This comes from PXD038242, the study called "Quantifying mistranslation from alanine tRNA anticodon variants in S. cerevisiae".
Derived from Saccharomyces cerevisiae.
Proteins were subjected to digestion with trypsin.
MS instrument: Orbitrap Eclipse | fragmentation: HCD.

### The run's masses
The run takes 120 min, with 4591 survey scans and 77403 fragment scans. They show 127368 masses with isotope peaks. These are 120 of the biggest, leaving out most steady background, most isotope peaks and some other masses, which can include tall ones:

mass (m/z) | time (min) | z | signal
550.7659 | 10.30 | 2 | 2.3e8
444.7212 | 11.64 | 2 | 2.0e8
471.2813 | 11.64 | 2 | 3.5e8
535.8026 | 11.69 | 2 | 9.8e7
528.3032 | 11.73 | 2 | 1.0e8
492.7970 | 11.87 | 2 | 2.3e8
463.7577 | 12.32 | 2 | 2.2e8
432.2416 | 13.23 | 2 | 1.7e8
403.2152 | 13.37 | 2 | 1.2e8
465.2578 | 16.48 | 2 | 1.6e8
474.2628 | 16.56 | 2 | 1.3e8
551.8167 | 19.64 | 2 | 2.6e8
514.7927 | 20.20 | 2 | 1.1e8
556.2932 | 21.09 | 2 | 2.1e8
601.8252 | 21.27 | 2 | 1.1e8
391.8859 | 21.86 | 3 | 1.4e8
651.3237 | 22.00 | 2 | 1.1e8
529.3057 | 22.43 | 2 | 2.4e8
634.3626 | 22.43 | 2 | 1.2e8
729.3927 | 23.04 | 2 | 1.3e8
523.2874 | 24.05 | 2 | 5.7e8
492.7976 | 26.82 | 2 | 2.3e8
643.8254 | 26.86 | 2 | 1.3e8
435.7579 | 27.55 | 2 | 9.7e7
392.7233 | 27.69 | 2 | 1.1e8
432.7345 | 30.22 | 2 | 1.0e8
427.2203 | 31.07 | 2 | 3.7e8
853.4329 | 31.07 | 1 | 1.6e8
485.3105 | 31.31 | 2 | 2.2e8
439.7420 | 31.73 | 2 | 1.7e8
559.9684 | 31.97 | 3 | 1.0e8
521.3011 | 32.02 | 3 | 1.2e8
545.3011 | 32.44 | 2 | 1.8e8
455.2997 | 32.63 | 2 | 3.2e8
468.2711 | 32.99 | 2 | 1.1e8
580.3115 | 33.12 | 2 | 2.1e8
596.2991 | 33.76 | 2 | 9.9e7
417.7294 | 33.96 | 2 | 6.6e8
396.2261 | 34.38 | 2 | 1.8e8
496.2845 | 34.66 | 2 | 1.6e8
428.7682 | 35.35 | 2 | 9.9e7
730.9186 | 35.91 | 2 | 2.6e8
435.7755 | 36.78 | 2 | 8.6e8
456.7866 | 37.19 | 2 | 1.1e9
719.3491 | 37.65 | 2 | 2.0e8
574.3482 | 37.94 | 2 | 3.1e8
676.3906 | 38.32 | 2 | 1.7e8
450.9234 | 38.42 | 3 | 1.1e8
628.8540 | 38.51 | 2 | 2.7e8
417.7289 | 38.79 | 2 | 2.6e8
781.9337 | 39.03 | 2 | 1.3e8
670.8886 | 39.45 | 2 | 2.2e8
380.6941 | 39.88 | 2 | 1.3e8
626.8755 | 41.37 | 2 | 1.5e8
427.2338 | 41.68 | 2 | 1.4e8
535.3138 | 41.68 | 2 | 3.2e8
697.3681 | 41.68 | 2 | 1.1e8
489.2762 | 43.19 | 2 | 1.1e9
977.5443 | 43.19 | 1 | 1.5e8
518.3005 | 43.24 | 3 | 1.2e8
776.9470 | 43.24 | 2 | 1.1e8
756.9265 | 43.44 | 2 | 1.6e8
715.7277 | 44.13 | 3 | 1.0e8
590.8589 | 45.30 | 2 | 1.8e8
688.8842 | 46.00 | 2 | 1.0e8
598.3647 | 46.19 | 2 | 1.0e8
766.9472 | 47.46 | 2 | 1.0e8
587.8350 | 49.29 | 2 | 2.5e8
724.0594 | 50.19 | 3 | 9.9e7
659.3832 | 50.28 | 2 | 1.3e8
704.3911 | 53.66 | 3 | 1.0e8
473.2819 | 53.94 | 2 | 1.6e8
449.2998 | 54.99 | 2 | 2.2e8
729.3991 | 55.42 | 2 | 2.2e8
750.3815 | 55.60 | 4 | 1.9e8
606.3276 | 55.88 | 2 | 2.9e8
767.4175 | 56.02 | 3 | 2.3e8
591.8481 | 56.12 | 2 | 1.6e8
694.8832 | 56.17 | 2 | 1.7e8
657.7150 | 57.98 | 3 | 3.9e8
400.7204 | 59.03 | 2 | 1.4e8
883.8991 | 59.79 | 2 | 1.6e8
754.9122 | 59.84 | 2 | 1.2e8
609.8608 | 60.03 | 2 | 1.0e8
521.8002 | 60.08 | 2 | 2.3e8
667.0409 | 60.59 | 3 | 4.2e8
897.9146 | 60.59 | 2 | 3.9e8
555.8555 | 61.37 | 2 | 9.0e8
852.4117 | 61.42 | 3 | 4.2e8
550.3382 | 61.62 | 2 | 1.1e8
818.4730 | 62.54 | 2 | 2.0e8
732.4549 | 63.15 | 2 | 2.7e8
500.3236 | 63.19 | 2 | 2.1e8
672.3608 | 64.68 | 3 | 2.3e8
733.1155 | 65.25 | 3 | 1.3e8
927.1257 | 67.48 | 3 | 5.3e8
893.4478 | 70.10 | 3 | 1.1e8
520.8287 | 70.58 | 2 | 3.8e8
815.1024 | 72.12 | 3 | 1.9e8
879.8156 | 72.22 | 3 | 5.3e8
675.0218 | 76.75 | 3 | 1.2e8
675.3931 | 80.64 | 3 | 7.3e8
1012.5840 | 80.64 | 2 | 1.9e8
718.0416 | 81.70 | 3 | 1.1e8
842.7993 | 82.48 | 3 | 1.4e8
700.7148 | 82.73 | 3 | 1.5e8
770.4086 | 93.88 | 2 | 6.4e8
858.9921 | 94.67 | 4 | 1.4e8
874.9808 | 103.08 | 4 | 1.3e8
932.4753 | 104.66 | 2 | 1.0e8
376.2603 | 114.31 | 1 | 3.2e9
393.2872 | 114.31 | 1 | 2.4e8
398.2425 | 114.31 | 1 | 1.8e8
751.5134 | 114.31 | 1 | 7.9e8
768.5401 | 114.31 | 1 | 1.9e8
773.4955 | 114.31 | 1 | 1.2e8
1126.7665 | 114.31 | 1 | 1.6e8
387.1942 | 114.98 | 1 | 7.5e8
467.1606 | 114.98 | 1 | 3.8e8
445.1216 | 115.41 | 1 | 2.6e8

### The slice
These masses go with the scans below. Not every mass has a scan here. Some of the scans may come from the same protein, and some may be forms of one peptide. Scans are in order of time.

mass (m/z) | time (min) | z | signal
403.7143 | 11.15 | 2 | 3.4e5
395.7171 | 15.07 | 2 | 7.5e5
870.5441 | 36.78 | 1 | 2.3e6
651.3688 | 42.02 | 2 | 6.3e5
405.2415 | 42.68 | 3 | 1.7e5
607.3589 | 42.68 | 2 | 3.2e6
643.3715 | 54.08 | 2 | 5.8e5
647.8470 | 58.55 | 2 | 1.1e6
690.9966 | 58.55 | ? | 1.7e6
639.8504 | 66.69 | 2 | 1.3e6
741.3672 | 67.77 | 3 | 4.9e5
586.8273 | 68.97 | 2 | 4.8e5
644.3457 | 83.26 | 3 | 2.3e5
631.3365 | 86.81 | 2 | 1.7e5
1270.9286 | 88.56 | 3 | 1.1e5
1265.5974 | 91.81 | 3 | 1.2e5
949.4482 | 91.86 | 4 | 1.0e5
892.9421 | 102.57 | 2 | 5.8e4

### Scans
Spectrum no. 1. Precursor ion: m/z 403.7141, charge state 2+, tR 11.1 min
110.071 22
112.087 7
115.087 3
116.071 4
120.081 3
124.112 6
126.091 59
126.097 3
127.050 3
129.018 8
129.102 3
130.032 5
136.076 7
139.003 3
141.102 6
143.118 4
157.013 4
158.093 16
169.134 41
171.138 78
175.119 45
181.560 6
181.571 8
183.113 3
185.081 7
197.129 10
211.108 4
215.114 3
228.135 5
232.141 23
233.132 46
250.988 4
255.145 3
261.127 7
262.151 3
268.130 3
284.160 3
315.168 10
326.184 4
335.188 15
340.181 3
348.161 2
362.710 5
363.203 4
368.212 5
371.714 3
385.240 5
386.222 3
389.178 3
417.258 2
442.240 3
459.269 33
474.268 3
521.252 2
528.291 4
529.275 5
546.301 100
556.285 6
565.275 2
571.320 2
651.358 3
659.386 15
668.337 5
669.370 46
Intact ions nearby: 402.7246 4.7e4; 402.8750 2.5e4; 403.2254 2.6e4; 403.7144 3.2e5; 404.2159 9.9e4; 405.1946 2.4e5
Suggested sequence: M(ox)LSGK(ac)GR
Estimated probability: 0.99
Protein: IML2-like protein YKR018C (YKR018C, P36114) (or a close relative)
Fragment ions:
546.30 → y5
126.09 → imm(K(ac)-17)
233.13 → a2
175.12 → y1
459.27 → y4
232.14 → y2
158.09 → y1-17
659.39 → y6
197.13 → b2-64
315.17 → SGK(ac) internal
112.09 → imm(R-17)
261.13 → b2
529.28 → y5-17
528.29 → y5-18
143.12 → imm(K(ac))
215.11 → y2-17
442.24 → y4-17
371.71 → parent-64^2
284.16 → b3-64
348.16 → b3

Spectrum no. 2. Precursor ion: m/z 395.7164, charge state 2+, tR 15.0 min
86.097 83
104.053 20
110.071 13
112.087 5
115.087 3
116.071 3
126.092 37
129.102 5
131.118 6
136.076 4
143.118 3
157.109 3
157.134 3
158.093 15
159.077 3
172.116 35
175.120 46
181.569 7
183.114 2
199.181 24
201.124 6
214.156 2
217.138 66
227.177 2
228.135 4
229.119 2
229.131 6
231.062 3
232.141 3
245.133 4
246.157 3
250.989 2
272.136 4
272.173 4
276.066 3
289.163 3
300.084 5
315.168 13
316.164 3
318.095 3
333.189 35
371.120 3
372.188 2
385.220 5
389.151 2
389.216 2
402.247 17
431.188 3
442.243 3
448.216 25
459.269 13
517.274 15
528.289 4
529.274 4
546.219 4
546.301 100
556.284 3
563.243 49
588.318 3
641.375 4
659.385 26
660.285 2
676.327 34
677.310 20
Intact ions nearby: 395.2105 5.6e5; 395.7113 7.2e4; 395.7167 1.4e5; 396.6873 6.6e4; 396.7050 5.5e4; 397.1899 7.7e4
Relative to scan 1, the neutral mass is about 16.00 Da lighter. Recurring here: scan 1's y1, y2, y4, y5 and y6. Shifted by that mass: that scan's b2 to 245.13.
Suggested sequence: MLSGK(ac)GR
Estimated probability: 0.99
Protein: IML2-like protein YKR018C (YKR018C, P36114) (or a close relative)
Fragment ions:
546.30 → y5
86.10 → imm(L/I)
217.14 → a2
175.12 → y1
126.09 → imm(K(ac)-17)
659.39 → y6
104.05 → imm(M)
402.25 → y3
158.09 → y1-17
459.27 → y4
315.17 → SGK(ac) internal
201.12 → LS internal
112.09 → imm(R-17)
385.22 → y3-17
641.38 → y6-18
228.14 → GK(ac) internal
245.13 → b2
528.29 → y5-18
529.27 → y5-17
232.14 → y2
143.12 → imm(K(ac))
442.24 → y4-17
157.11 → y1-18
183.11 → LS-18 internal
372.19 → SGK(ac)G internal

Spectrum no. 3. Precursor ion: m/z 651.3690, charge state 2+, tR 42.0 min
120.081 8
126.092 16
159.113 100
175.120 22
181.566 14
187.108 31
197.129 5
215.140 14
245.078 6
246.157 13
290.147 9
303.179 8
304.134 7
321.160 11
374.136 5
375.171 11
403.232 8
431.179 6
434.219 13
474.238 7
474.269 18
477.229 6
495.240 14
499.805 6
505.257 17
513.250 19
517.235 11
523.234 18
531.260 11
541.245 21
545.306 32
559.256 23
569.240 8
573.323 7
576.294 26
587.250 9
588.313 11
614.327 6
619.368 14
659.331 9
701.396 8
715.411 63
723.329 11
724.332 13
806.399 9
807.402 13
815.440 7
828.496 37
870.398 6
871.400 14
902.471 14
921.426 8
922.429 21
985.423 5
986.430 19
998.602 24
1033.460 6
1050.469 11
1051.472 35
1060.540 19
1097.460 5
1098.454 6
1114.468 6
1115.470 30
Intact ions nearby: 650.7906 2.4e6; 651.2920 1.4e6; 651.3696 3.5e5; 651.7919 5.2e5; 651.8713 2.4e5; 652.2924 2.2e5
Suggested sequence: VGM(ox)K(ac)IK(ac)AAIDR
Estimated probability: 0.90
Protein: IML2-like protein YKR018C (YKR018C, P36114) (or a close relative)
Fragment ions:
715.41 → y6
828.50 → y7
545.31 → y5
998.60 → y8
175.12 → y1
474.27 → y4
126.09 → imm(K(ac)-17)
619.37 → parent-64^2
375.17 → GM(ox)K(ac) internal
290.15 → y2
403.23 → y3
573.32 → y9^2
474.24 → b4
304.13 → b3
499.81 → y8^2

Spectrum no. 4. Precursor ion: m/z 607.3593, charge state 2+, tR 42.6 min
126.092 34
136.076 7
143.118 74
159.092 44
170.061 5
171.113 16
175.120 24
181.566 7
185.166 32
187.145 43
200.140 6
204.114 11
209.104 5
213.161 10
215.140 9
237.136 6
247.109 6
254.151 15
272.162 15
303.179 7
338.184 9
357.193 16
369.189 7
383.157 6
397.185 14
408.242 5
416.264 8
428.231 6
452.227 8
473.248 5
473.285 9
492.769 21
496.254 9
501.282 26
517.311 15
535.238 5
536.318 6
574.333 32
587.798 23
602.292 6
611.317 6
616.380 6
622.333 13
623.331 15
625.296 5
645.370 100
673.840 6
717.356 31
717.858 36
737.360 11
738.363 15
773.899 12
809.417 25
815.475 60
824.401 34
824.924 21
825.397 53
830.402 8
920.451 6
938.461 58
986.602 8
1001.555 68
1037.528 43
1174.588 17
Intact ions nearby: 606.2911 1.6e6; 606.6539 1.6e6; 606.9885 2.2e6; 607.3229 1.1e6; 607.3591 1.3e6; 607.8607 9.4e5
Suggested sequence: LVWK(ac)ATK(ac)QR
Estimated probability: 0.90
Protein: IML2-like protein YKR018C (YKR018C, P36114) (or a close relative)
Fragment ions:
645.37 → y5
143.12 → imm(K(ac))
1001.56 → y7
815.48 → y6
159.09 → imm(W)
126.09 → imm(K(ac)-17)
574.33 → y4
185.17 → a2
501.28 → y7^2
175.12 → y1
492.77 → y7-17^2
213.16 → b2
473.29 → y3
303.18 → y2
428.23 → WK(ac)A internal
408.24 → y6^2

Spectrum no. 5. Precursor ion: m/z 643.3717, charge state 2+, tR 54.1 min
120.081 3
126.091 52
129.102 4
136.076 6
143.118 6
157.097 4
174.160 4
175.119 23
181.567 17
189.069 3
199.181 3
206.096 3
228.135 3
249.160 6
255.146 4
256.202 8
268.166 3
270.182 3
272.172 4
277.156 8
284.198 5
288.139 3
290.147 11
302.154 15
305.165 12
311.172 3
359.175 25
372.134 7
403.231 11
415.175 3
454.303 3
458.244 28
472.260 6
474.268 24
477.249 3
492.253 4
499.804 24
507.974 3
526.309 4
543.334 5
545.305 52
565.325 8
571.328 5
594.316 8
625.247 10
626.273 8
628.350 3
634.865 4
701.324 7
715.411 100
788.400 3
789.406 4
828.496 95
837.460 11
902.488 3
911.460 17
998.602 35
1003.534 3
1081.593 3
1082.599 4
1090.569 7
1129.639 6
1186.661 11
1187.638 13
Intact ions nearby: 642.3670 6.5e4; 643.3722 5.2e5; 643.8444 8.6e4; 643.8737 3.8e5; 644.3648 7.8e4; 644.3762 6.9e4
Relative to scan 3, the neutral mass is about 15.99 Da lighter. Recurring here: scan 3's y2, y3, y4, y5, y6, y7, y8 and y8^2. Shifted by that mass, divided by the ion's charge: scan 3's b3 to 288.14, b4 to 458.24, y9^2 to 565.33.
Suggested sequence: VGMK(ac)IK(ac)AAIDR
Estimated probability: 0.90
Protein: IML2-like protein YKR018C (YKR018C, P36114) (or a close relative)
Fragment ions:
715.41 → y6
828.50 → y7
545.31 → y5
126.09 → imm(K(ac)-17)
998.60 → y8
458.24 → b4
359.18 → GMK(ac) internal
499.80 → y8^2
474.27 → y4
175.12 → y1
302.15 → MK(ac) internal
403.23 → y3
290.15 → y2
1186.66 → y10
256.20 → K(ac)I-28 internal
565.33 → y9^2
472.26 → GMK(ac)I internal
143.12 → imm(K(ac))
1129.64 → y9
543.33 → a5
284.20 → K(ac)I internal
571.33 → b5
129.10 → a2
157.10 → b2
288.14 → b3
189.07 → GM internal
454.30 → K(ac)IK(ac) internal

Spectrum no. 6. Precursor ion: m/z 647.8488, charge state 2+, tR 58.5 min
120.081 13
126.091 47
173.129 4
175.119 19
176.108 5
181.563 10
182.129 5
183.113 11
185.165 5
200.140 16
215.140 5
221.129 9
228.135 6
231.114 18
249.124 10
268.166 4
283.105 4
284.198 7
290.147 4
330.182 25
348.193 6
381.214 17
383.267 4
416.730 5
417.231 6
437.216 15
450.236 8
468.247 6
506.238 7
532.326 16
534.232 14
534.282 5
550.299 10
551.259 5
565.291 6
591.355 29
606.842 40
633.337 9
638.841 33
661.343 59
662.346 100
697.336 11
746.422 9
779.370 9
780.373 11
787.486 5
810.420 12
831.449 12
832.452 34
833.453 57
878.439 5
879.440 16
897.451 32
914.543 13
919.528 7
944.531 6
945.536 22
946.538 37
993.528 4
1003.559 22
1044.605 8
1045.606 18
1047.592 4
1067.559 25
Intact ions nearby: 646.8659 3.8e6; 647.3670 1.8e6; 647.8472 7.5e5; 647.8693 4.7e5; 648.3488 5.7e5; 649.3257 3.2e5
Suggested sequence: QVK(ac)SLM(ox)IFDR
Estimated probability: 0.99
Protein: IML2-like protein YKR018C (YKR018C, P36114) (or a close relative)
Fragment ions:
833.45 → y7-64
126.09 → imm(K(ac)-17)
638.84 → parent-18^2
897.45 → y7
1067.56 → y8
1003.56 → y8-64
175.12 → y1
381.21 → b3-17
200.14 → a2
879.44 → y7-18
437.22 → y3
120.08 → imm(F)
810.42 → y6
697.34 → y5
550.30 → y4
633.34 → y5-64
746.42 → y6-64
228.14 → b2
468.25 → b4-17
534.28 → y8^2
290.15 → y2

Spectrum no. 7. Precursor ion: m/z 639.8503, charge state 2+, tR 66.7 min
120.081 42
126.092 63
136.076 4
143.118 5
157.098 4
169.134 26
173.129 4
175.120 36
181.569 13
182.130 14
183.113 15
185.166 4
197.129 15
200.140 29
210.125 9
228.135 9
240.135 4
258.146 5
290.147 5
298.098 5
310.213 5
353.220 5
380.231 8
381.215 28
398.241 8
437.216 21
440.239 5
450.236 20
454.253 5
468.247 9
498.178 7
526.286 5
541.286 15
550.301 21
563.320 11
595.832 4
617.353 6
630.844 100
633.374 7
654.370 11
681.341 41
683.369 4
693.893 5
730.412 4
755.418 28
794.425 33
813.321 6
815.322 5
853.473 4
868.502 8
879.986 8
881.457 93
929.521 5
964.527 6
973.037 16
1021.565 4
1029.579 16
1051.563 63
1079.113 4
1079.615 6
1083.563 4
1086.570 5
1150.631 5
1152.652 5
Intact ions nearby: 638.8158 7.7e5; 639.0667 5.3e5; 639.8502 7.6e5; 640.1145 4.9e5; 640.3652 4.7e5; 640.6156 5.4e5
Relative to scan 6, the neutral mass is about 16.00 Da lighter. Recurring here: scan 6's b2, y1, y2, y3 and y4. Moved by the same mass, divided by the ion's charge: scan 6's y5 to 681.34, y6 to 794.43, y7 to 881.46, y8 to 1051.56, y8^2 to 526.29.
Suggested sequence: QVK(ac)SLMIFDR
Estimated probability: 0.99
Protein: IML2-like protein YKR018C (YKR018C, P36114) (or a close relative)
Fragment ions:
630.84 → parent-18^2
881.46 → y7
126.09 → imm(K(ac)-17)
1051.56 → y8
120.08 → imm(F)
681.34 → y5
175.12 → y1
794.43 → y6
200.14 → a2
381.22 → b3-17
437.22 → y3
550.30 → y4
210.13 → b2-18
468.25 → b4-17
228.14 → b2
380.23 → b3-18
398.24 → b3
258.15 → K(ac)S internal
1086.57 → b9-18
290.15 → y2
1150.63 → y9
526.29 → y8^2
143.12 → imm(K(ac))
240.14 → K(ac)S-18 internal

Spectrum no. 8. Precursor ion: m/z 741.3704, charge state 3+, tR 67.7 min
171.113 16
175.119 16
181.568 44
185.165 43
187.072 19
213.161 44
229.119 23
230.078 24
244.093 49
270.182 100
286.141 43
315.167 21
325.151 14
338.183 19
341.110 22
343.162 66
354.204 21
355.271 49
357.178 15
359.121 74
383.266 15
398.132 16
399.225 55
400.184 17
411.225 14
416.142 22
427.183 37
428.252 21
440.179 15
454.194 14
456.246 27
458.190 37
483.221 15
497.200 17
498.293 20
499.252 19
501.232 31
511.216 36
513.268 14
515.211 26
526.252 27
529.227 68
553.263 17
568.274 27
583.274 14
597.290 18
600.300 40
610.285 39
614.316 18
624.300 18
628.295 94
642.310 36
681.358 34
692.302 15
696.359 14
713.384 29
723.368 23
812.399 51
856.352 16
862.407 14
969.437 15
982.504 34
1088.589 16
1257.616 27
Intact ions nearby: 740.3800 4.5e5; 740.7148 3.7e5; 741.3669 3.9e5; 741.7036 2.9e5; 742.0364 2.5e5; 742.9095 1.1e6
Suggested sequence: MSEEHLELTK(ac)K(ac)MLTEYR
Estimated probability: 0.40
Protein: IML2-like protein YKR018C (YKR018C, P36114) (or a close relative), if the peptide is right
Fragment ions:
812.40 → y6
681.36 → y5
982.50 → y7
568.27 → y4
338.18 → y2
856.35 → b7
175.12 → y1
969.44 → b8

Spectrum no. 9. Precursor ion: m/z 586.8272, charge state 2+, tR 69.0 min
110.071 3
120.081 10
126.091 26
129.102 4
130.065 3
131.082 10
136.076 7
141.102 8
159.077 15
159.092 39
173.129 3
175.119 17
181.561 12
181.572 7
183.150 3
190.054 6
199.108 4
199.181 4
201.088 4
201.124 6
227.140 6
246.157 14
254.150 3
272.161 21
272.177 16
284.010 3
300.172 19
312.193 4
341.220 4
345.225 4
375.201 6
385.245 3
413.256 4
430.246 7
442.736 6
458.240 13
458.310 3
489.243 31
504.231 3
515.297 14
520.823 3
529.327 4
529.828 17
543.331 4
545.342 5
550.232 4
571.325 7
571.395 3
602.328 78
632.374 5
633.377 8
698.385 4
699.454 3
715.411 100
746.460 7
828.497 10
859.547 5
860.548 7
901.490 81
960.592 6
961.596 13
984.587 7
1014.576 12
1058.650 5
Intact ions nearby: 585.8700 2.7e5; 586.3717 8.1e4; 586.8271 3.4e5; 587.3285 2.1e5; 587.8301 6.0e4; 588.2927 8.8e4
Suggested sequence: SALWLLNEAR
Estimated probability: 0.99
Protein: IML2-like protein YKR018C (YKR018C, P36114) (or a close relative)
Fragment ions:
715.41 → y6
901.49 → y7
602.33 → y5
159.09 → imm(W)
489.24 → y4
272.16 → b3
300.17 → LW internal
175.12 → y1
272.18 → LW-28 internal
159.08 → b2
246.16 → y2
458.24 → b4
1014.58 → y8
131.08 → a2
571.33 → b5
430.25 → a4
442.74 → y7-17^2
375.20 → y3
413.26 → LWL internal
698.39 → y6-17
201.09 → EA internal
341.22 → LLN internal
543.33 → a5
254.15 → b3-18

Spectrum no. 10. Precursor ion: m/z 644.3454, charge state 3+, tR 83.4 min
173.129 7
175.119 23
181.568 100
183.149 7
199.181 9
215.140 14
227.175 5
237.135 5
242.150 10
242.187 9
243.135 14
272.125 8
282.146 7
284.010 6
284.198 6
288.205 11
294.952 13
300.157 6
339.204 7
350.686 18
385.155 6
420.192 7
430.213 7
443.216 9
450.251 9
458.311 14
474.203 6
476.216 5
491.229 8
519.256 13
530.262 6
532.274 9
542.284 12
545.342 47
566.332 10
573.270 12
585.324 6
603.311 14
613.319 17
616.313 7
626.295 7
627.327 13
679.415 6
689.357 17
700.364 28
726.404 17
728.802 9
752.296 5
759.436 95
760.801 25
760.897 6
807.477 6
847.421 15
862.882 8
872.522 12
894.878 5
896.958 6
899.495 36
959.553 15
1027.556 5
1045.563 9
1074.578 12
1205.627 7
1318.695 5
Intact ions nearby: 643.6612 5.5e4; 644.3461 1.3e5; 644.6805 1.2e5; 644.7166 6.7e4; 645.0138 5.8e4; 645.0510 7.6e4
Suggested sequence: LEEAVALMDSIDVSK(ac)IR
Estimated probability: 0.99
Protein: IML2-like protein YKR018C (YKR018C, P36114) (or a close relative)
Fragment ions:
759.44 → y6
545.34 → y4
175.12 → y1
613.32 → b6
726.40 → b7
959.55 → y8
243.14 → b2
458.31 → y3
215.14 → a2
603.31 → y10^2
1074.58 → y9
872.52 → y7
542.28 → b5
288.21 → y2
242.15 → AVA internal
443.22 → b4
282.15 → EAV-18 internal
1205.63 → y10
284.20 → VAL internal
300.16 → EAV internal
585.32 → a6
1318.70 → y11

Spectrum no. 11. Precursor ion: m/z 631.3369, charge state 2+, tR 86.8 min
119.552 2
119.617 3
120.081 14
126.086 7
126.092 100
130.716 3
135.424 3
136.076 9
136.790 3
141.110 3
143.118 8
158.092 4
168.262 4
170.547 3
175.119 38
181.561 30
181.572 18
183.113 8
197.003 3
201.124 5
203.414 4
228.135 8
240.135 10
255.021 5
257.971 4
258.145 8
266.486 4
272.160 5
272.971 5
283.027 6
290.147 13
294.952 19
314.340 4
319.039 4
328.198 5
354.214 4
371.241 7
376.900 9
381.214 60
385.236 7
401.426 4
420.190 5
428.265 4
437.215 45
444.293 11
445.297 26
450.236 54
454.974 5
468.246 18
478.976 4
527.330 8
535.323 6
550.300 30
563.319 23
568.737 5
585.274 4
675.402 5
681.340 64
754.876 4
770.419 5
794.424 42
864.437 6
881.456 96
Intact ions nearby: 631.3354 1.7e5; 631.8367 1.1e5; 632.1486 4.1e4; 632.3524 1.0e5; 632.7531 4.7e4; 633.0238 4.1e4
Relative to scan 7, this peptide measures about 17.03 Da lighter. Recurring here: that scan's y1, y2, y3, y4, y5, y6 and y7. Shifted by that mass: scan 7's b3 to 381.21.
Suggested sequence: (pyro)-QVK(ac)SLMIFDR
Estimated probability: 0.98
Protein: IML2-like protein YKR018C (YKR018C, P36114) (or a close relative)
Fragment ions:
126.09 → imm(K(ac)-17)
881.46 → y7
681.34 → y5
381.21 → b3
450.24 → b4-18
437.22 → y3
794.42 → y6
175.12 → y1
550.30 → y4
563.32 → b5-18
468.25 → b4
120.08 → imm(F)
290.15 → y2
240.14 → K(ac)S-18 internal
258.15 → K(ac)S internal
143.12 → imm(K(ac))
183.11 → a2
864.44 → y7-17
201.12 → SL internal
420.19 → y3-17
158.09 → y1-17

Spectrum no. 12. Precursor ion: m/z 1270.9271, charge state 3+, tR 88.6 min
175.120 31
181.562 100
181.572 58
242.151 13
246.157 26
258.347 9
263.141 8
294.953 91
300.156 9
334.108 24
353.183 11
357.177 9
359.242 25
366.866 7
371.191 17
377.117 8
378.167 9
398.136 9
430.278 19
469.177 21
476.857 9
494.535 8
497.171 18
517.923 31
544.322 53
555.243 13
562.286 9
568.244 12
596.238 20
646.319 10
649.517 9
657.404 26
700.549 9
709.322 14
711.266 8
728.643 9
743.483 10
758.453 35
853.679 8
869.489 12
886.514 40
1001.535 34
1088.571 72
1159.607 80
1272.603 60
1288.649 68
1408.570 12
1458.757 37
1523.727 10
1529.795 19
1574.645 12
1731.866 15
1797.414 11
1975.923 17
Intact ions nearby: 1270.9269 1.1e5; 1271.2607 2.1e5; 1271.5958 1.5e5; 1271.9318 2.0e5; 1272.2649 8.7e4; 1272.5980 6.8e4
Suggested sequence: AM(ox)DYVLDDNADEGLALLDESDAK(ac)EASDQTINALAR
Estimated probability: 0.99
Protein: IML2-like protein YKR018C (YKR018C, P36114) (or a close relative)
Fragment ions:
1159.61 → y11
1088.57 → y10
1288.65 → y12
544.32 → y5
886.51 → y8
1458.76 → y13
758.45 → y7
1001.54 → y9
175.12 → y1
246.16 → y2
657.40 → y6
359.24 → y3
334.11 → b3
469.18 → a4
596.24 → b5
430.28 → y4
1529.80 → y14
497.17 → b4
1975.92 → y18
371.19 → AK(ac)E internal
1731.87 → y16
709.32 → b6
242.15 → AK(ac) internal
869.49 → y8-17
568.24 → a5
353.18 → AK(ac)E-18 internal
357.18 → DAK(ac) internal
300.16 → K(ac)E internal
378.17 → DYV internal
263.14 → YV internal

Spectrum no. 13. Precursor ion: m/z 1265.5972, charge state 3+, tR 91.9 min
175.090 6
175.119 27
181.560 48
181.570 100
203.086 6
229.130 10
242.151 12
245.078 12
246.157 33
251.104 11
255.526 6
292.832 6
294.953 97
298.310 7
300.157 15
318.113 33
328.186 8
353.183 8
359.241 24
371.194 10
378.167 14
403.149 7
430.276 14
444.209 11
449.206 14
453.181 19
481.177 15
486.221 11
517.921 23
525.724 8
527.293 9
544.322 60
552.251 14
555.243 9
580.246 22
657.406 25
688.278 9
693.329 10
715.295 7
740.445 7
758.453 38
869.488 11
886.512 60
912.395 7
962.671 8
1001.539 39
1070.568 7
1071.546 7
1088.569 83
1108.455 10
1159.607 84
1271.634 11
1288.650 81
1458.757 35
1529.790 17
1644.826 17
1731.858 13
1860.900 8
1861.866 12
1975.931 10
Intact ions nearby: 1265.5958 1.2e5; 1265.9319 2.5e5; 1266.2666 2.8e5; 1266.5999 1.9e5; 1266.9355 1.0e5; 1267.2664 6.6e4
Relative to scan 12, the neutral mass is about 15.99 Da lighter. Recurring here: scan 12's y9, y10, y11, y12, y13, y14, y16 and y18. Moved by the same mass: that scan's b3 to 318.11, b4 to 481.18, b5 to 580.25, b6 to 693.33.
Suggested sequence: AMDYVLDDNADEGLALLDESDAK(ac)EASDQTINALAR
Estimated probability: 0.99
Protein: IML2-like protein YKR018C (YKR018C, P36114) (or a close relative)
Fragment ions:
1159.61 → y11
1088.57 → y10
1288.65 → y12
886.51 → y8
544.32 → y5
1001.54 → y9
758.45 → y7
1458.76 → y13
318.11 → b3
246.16 → y2
175.12 → y1
657.41 → y6
359.24 → y3
580.25 → b5
453.18 → a4
1529.79 → y14
1644.83 → y15
300.16 → K(ac)E internal
481.18 → b4
430.28 → y4
378.17 → DYV internal
552.25 → a5
1731.86 → y16
242.15 → AK(ac) internal
245.08 → DE internal
1271.63 → y12-17
444.21 → SDAK(ac) internal
869.49 → y8-17
486.22 → DAK(ac)E internal
371.19 → AK(ac)E internal
1975.93 → y18
229.13 → y2-17
693.33 → b6
1108.46 → b10
527.29 → y5-17
328.19 → VLD internal
353.18 → AK(ac)E-18 internal
1860.90 → y17
740.45 → y7-18
1070.57 → y10-18
1071.55 → y10-17
403.15 → ESDA internal
203.09 → b2
175.09 → a2

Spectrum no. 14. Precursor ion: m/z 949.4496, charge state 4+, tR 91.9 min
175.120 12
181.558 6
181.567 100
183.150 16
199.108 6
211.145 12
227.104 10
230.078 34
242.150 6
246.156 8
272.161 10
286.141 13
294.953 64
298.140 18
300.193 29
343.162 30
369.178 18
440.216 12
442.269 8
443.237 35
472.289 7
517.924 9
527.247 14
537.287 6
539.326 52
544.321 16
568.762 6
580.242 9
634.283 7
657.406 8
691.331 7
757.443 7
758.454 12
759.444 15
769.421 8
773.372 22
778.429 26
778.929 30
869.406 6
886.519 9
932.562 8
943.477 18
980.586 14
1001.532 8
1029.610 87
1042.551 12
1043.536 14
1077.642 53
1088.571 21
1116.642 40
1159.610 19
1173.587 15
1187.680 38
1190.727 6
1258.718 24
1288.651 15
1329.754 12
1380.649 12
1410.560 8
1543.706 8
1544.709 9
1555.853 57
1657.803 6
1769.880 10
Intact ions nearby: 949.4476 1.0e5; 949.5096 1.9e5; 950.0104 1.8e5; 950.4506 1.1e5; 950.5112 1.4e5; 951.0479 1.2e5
The same neutral mass as scan 13, at another charge and at about the same time. Shared peaks include scan 13's y5, y6, y7, y8, y9, y10, y11 and y12.
Suggested sequence: AMDYVLDDNADEGLALLDESDAK(ac)EASDQTINALAR
Estimated probability: 0.90
Protein: IML2-like protein YKR018C (YKR018C, P36114) (or a close relative)
Fragment ions:
1088.57 → y10
1159.61 → y11
544.32 → y5
1288.65 → y12
175.12 → y1
758.45 → y7
580.24 → b5
886.52 → y8
246.16 → y2
657.41 → y6
1001.53 → y9
1657.80 → y31^2
Probable second peptide in the scan: NDIPEAAASPPSLLSFLR/2 at m/z 949.51, with b2 230.08, b3 343.16, b4 440.22, b9 869.41, y8 932.56, y9 1029.61, y10 1116.64, y11 1187.68, y12 1258.72, y13 1329.75, y15 1555.85

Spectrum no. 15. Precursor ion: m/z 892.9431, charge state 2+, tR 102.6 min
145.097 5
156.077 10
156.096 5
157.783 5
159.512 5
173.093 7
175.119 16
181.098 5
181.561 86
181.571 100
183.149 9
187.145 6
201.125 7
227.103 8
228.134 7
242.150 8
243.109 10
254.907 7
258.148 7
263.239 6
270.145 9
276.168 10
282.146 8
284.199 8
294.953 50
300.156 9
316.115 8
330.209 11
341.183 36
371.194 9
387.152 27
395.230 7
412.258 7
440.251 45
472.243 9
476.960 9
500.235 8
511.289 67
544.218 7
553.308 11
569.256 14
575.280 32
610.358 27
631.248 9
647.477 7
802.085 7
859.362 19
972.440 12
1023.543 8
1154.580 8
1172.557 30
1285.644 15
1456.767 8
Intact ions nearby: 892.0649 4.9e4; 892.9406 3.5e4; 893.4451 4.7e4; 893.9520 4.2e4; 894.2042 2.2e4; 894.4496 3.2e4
Suggested sequence: AAEDILSLLDISDWSH
Estimated probability: 0.99
Protein: IML2-like protein YKR018C (YKR018C, P36114) (or a close relative)
Fragment ions:
1172.56 → y10
387.15 → b4
859.36 → y7
1285.64 → y11
972.44 → y8
243.11 → y2
156.08 → y1
472.24 → a5
631.25 → y5
1023.54 → b10-18
500.24 → b5
544.22 → y4

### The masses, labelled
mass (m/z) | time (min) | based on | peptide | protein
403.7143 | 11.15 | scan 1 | M(ox)LSGK(ac)GR | YKR018C (or a close relative)
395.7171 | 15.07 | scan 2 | MLSGK(ac)GR | YKR018C (or a close relative)
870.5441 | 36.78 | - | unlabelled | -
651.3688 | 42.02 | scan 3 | VGM(ox)K(ac)IK(ac)AAIDR | YKR018C (or a close relative)
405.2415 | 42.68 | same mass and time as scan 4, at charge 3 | LVWK(ac)ATK(ac)QR | YKR018C (or a close relative)
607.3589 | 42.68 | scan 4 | LVWK(ac)ATK(ac)QR | YKR018C (or a close relative)
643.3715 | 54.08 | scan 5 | VGMK(ac)IK(ac)AAIDR | YKR018C (or a close relative)
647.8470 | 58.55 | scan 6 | QVK(ac)SLM(ox)IFDR | YKR018C (or a close relative)
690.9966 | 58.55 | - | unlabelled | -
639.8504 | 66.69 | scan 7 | QVK(ac)SLMIFDR | YKR018C (or a close relative)
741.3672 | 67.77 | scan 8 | MSEEHLELTK(ac)K(ac)MLTEYR (only a guess) | YKR018C (or a close relative), if the peptide is right
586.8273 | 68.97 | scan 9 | SALWLLNEAR | YKR018C (or a close relative)
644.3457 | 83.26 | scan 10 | LEEAVALMDSIDVSK(ac)IR | YKR018C (or a close relative)
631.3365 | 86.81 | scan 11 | (pyro)-QVK(ac)SLMIFDR | YKR018C (or a close relative)
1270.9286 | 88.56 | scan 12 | AM(ox)DYVLDDNADEGLALLDESDAK(ac)EASDQTINALAR | YKR018C (or a close relative)
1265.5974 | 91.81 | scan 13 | AMDYVLDDNADEGLALLDESDAK(ac)EASDQTINALAR | YKR018C (or a close relative)
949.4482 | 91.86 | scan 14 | AMDYVLDDNADEGLALLDESDAK(ac)EASDQTINALAR | YKR018C (or a close relative)
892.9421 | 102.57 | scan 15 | AAEDILSLLDISDWSH | YKR018C (or a close relative)

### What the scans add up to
- Scans 1, 2, 3, 4, 5, 6, 7, 9, 10, 11, 12, 13, 14 and 15: 8 peptides of IML2-like protein YKR018C (YKR018C, P36114). These scans cover residues 38-72, 331-339, 411-444, 447-456, 469-484 and 710-720 of its 725 residues. Each could also come from a close relative. Scan 8 may belong here too.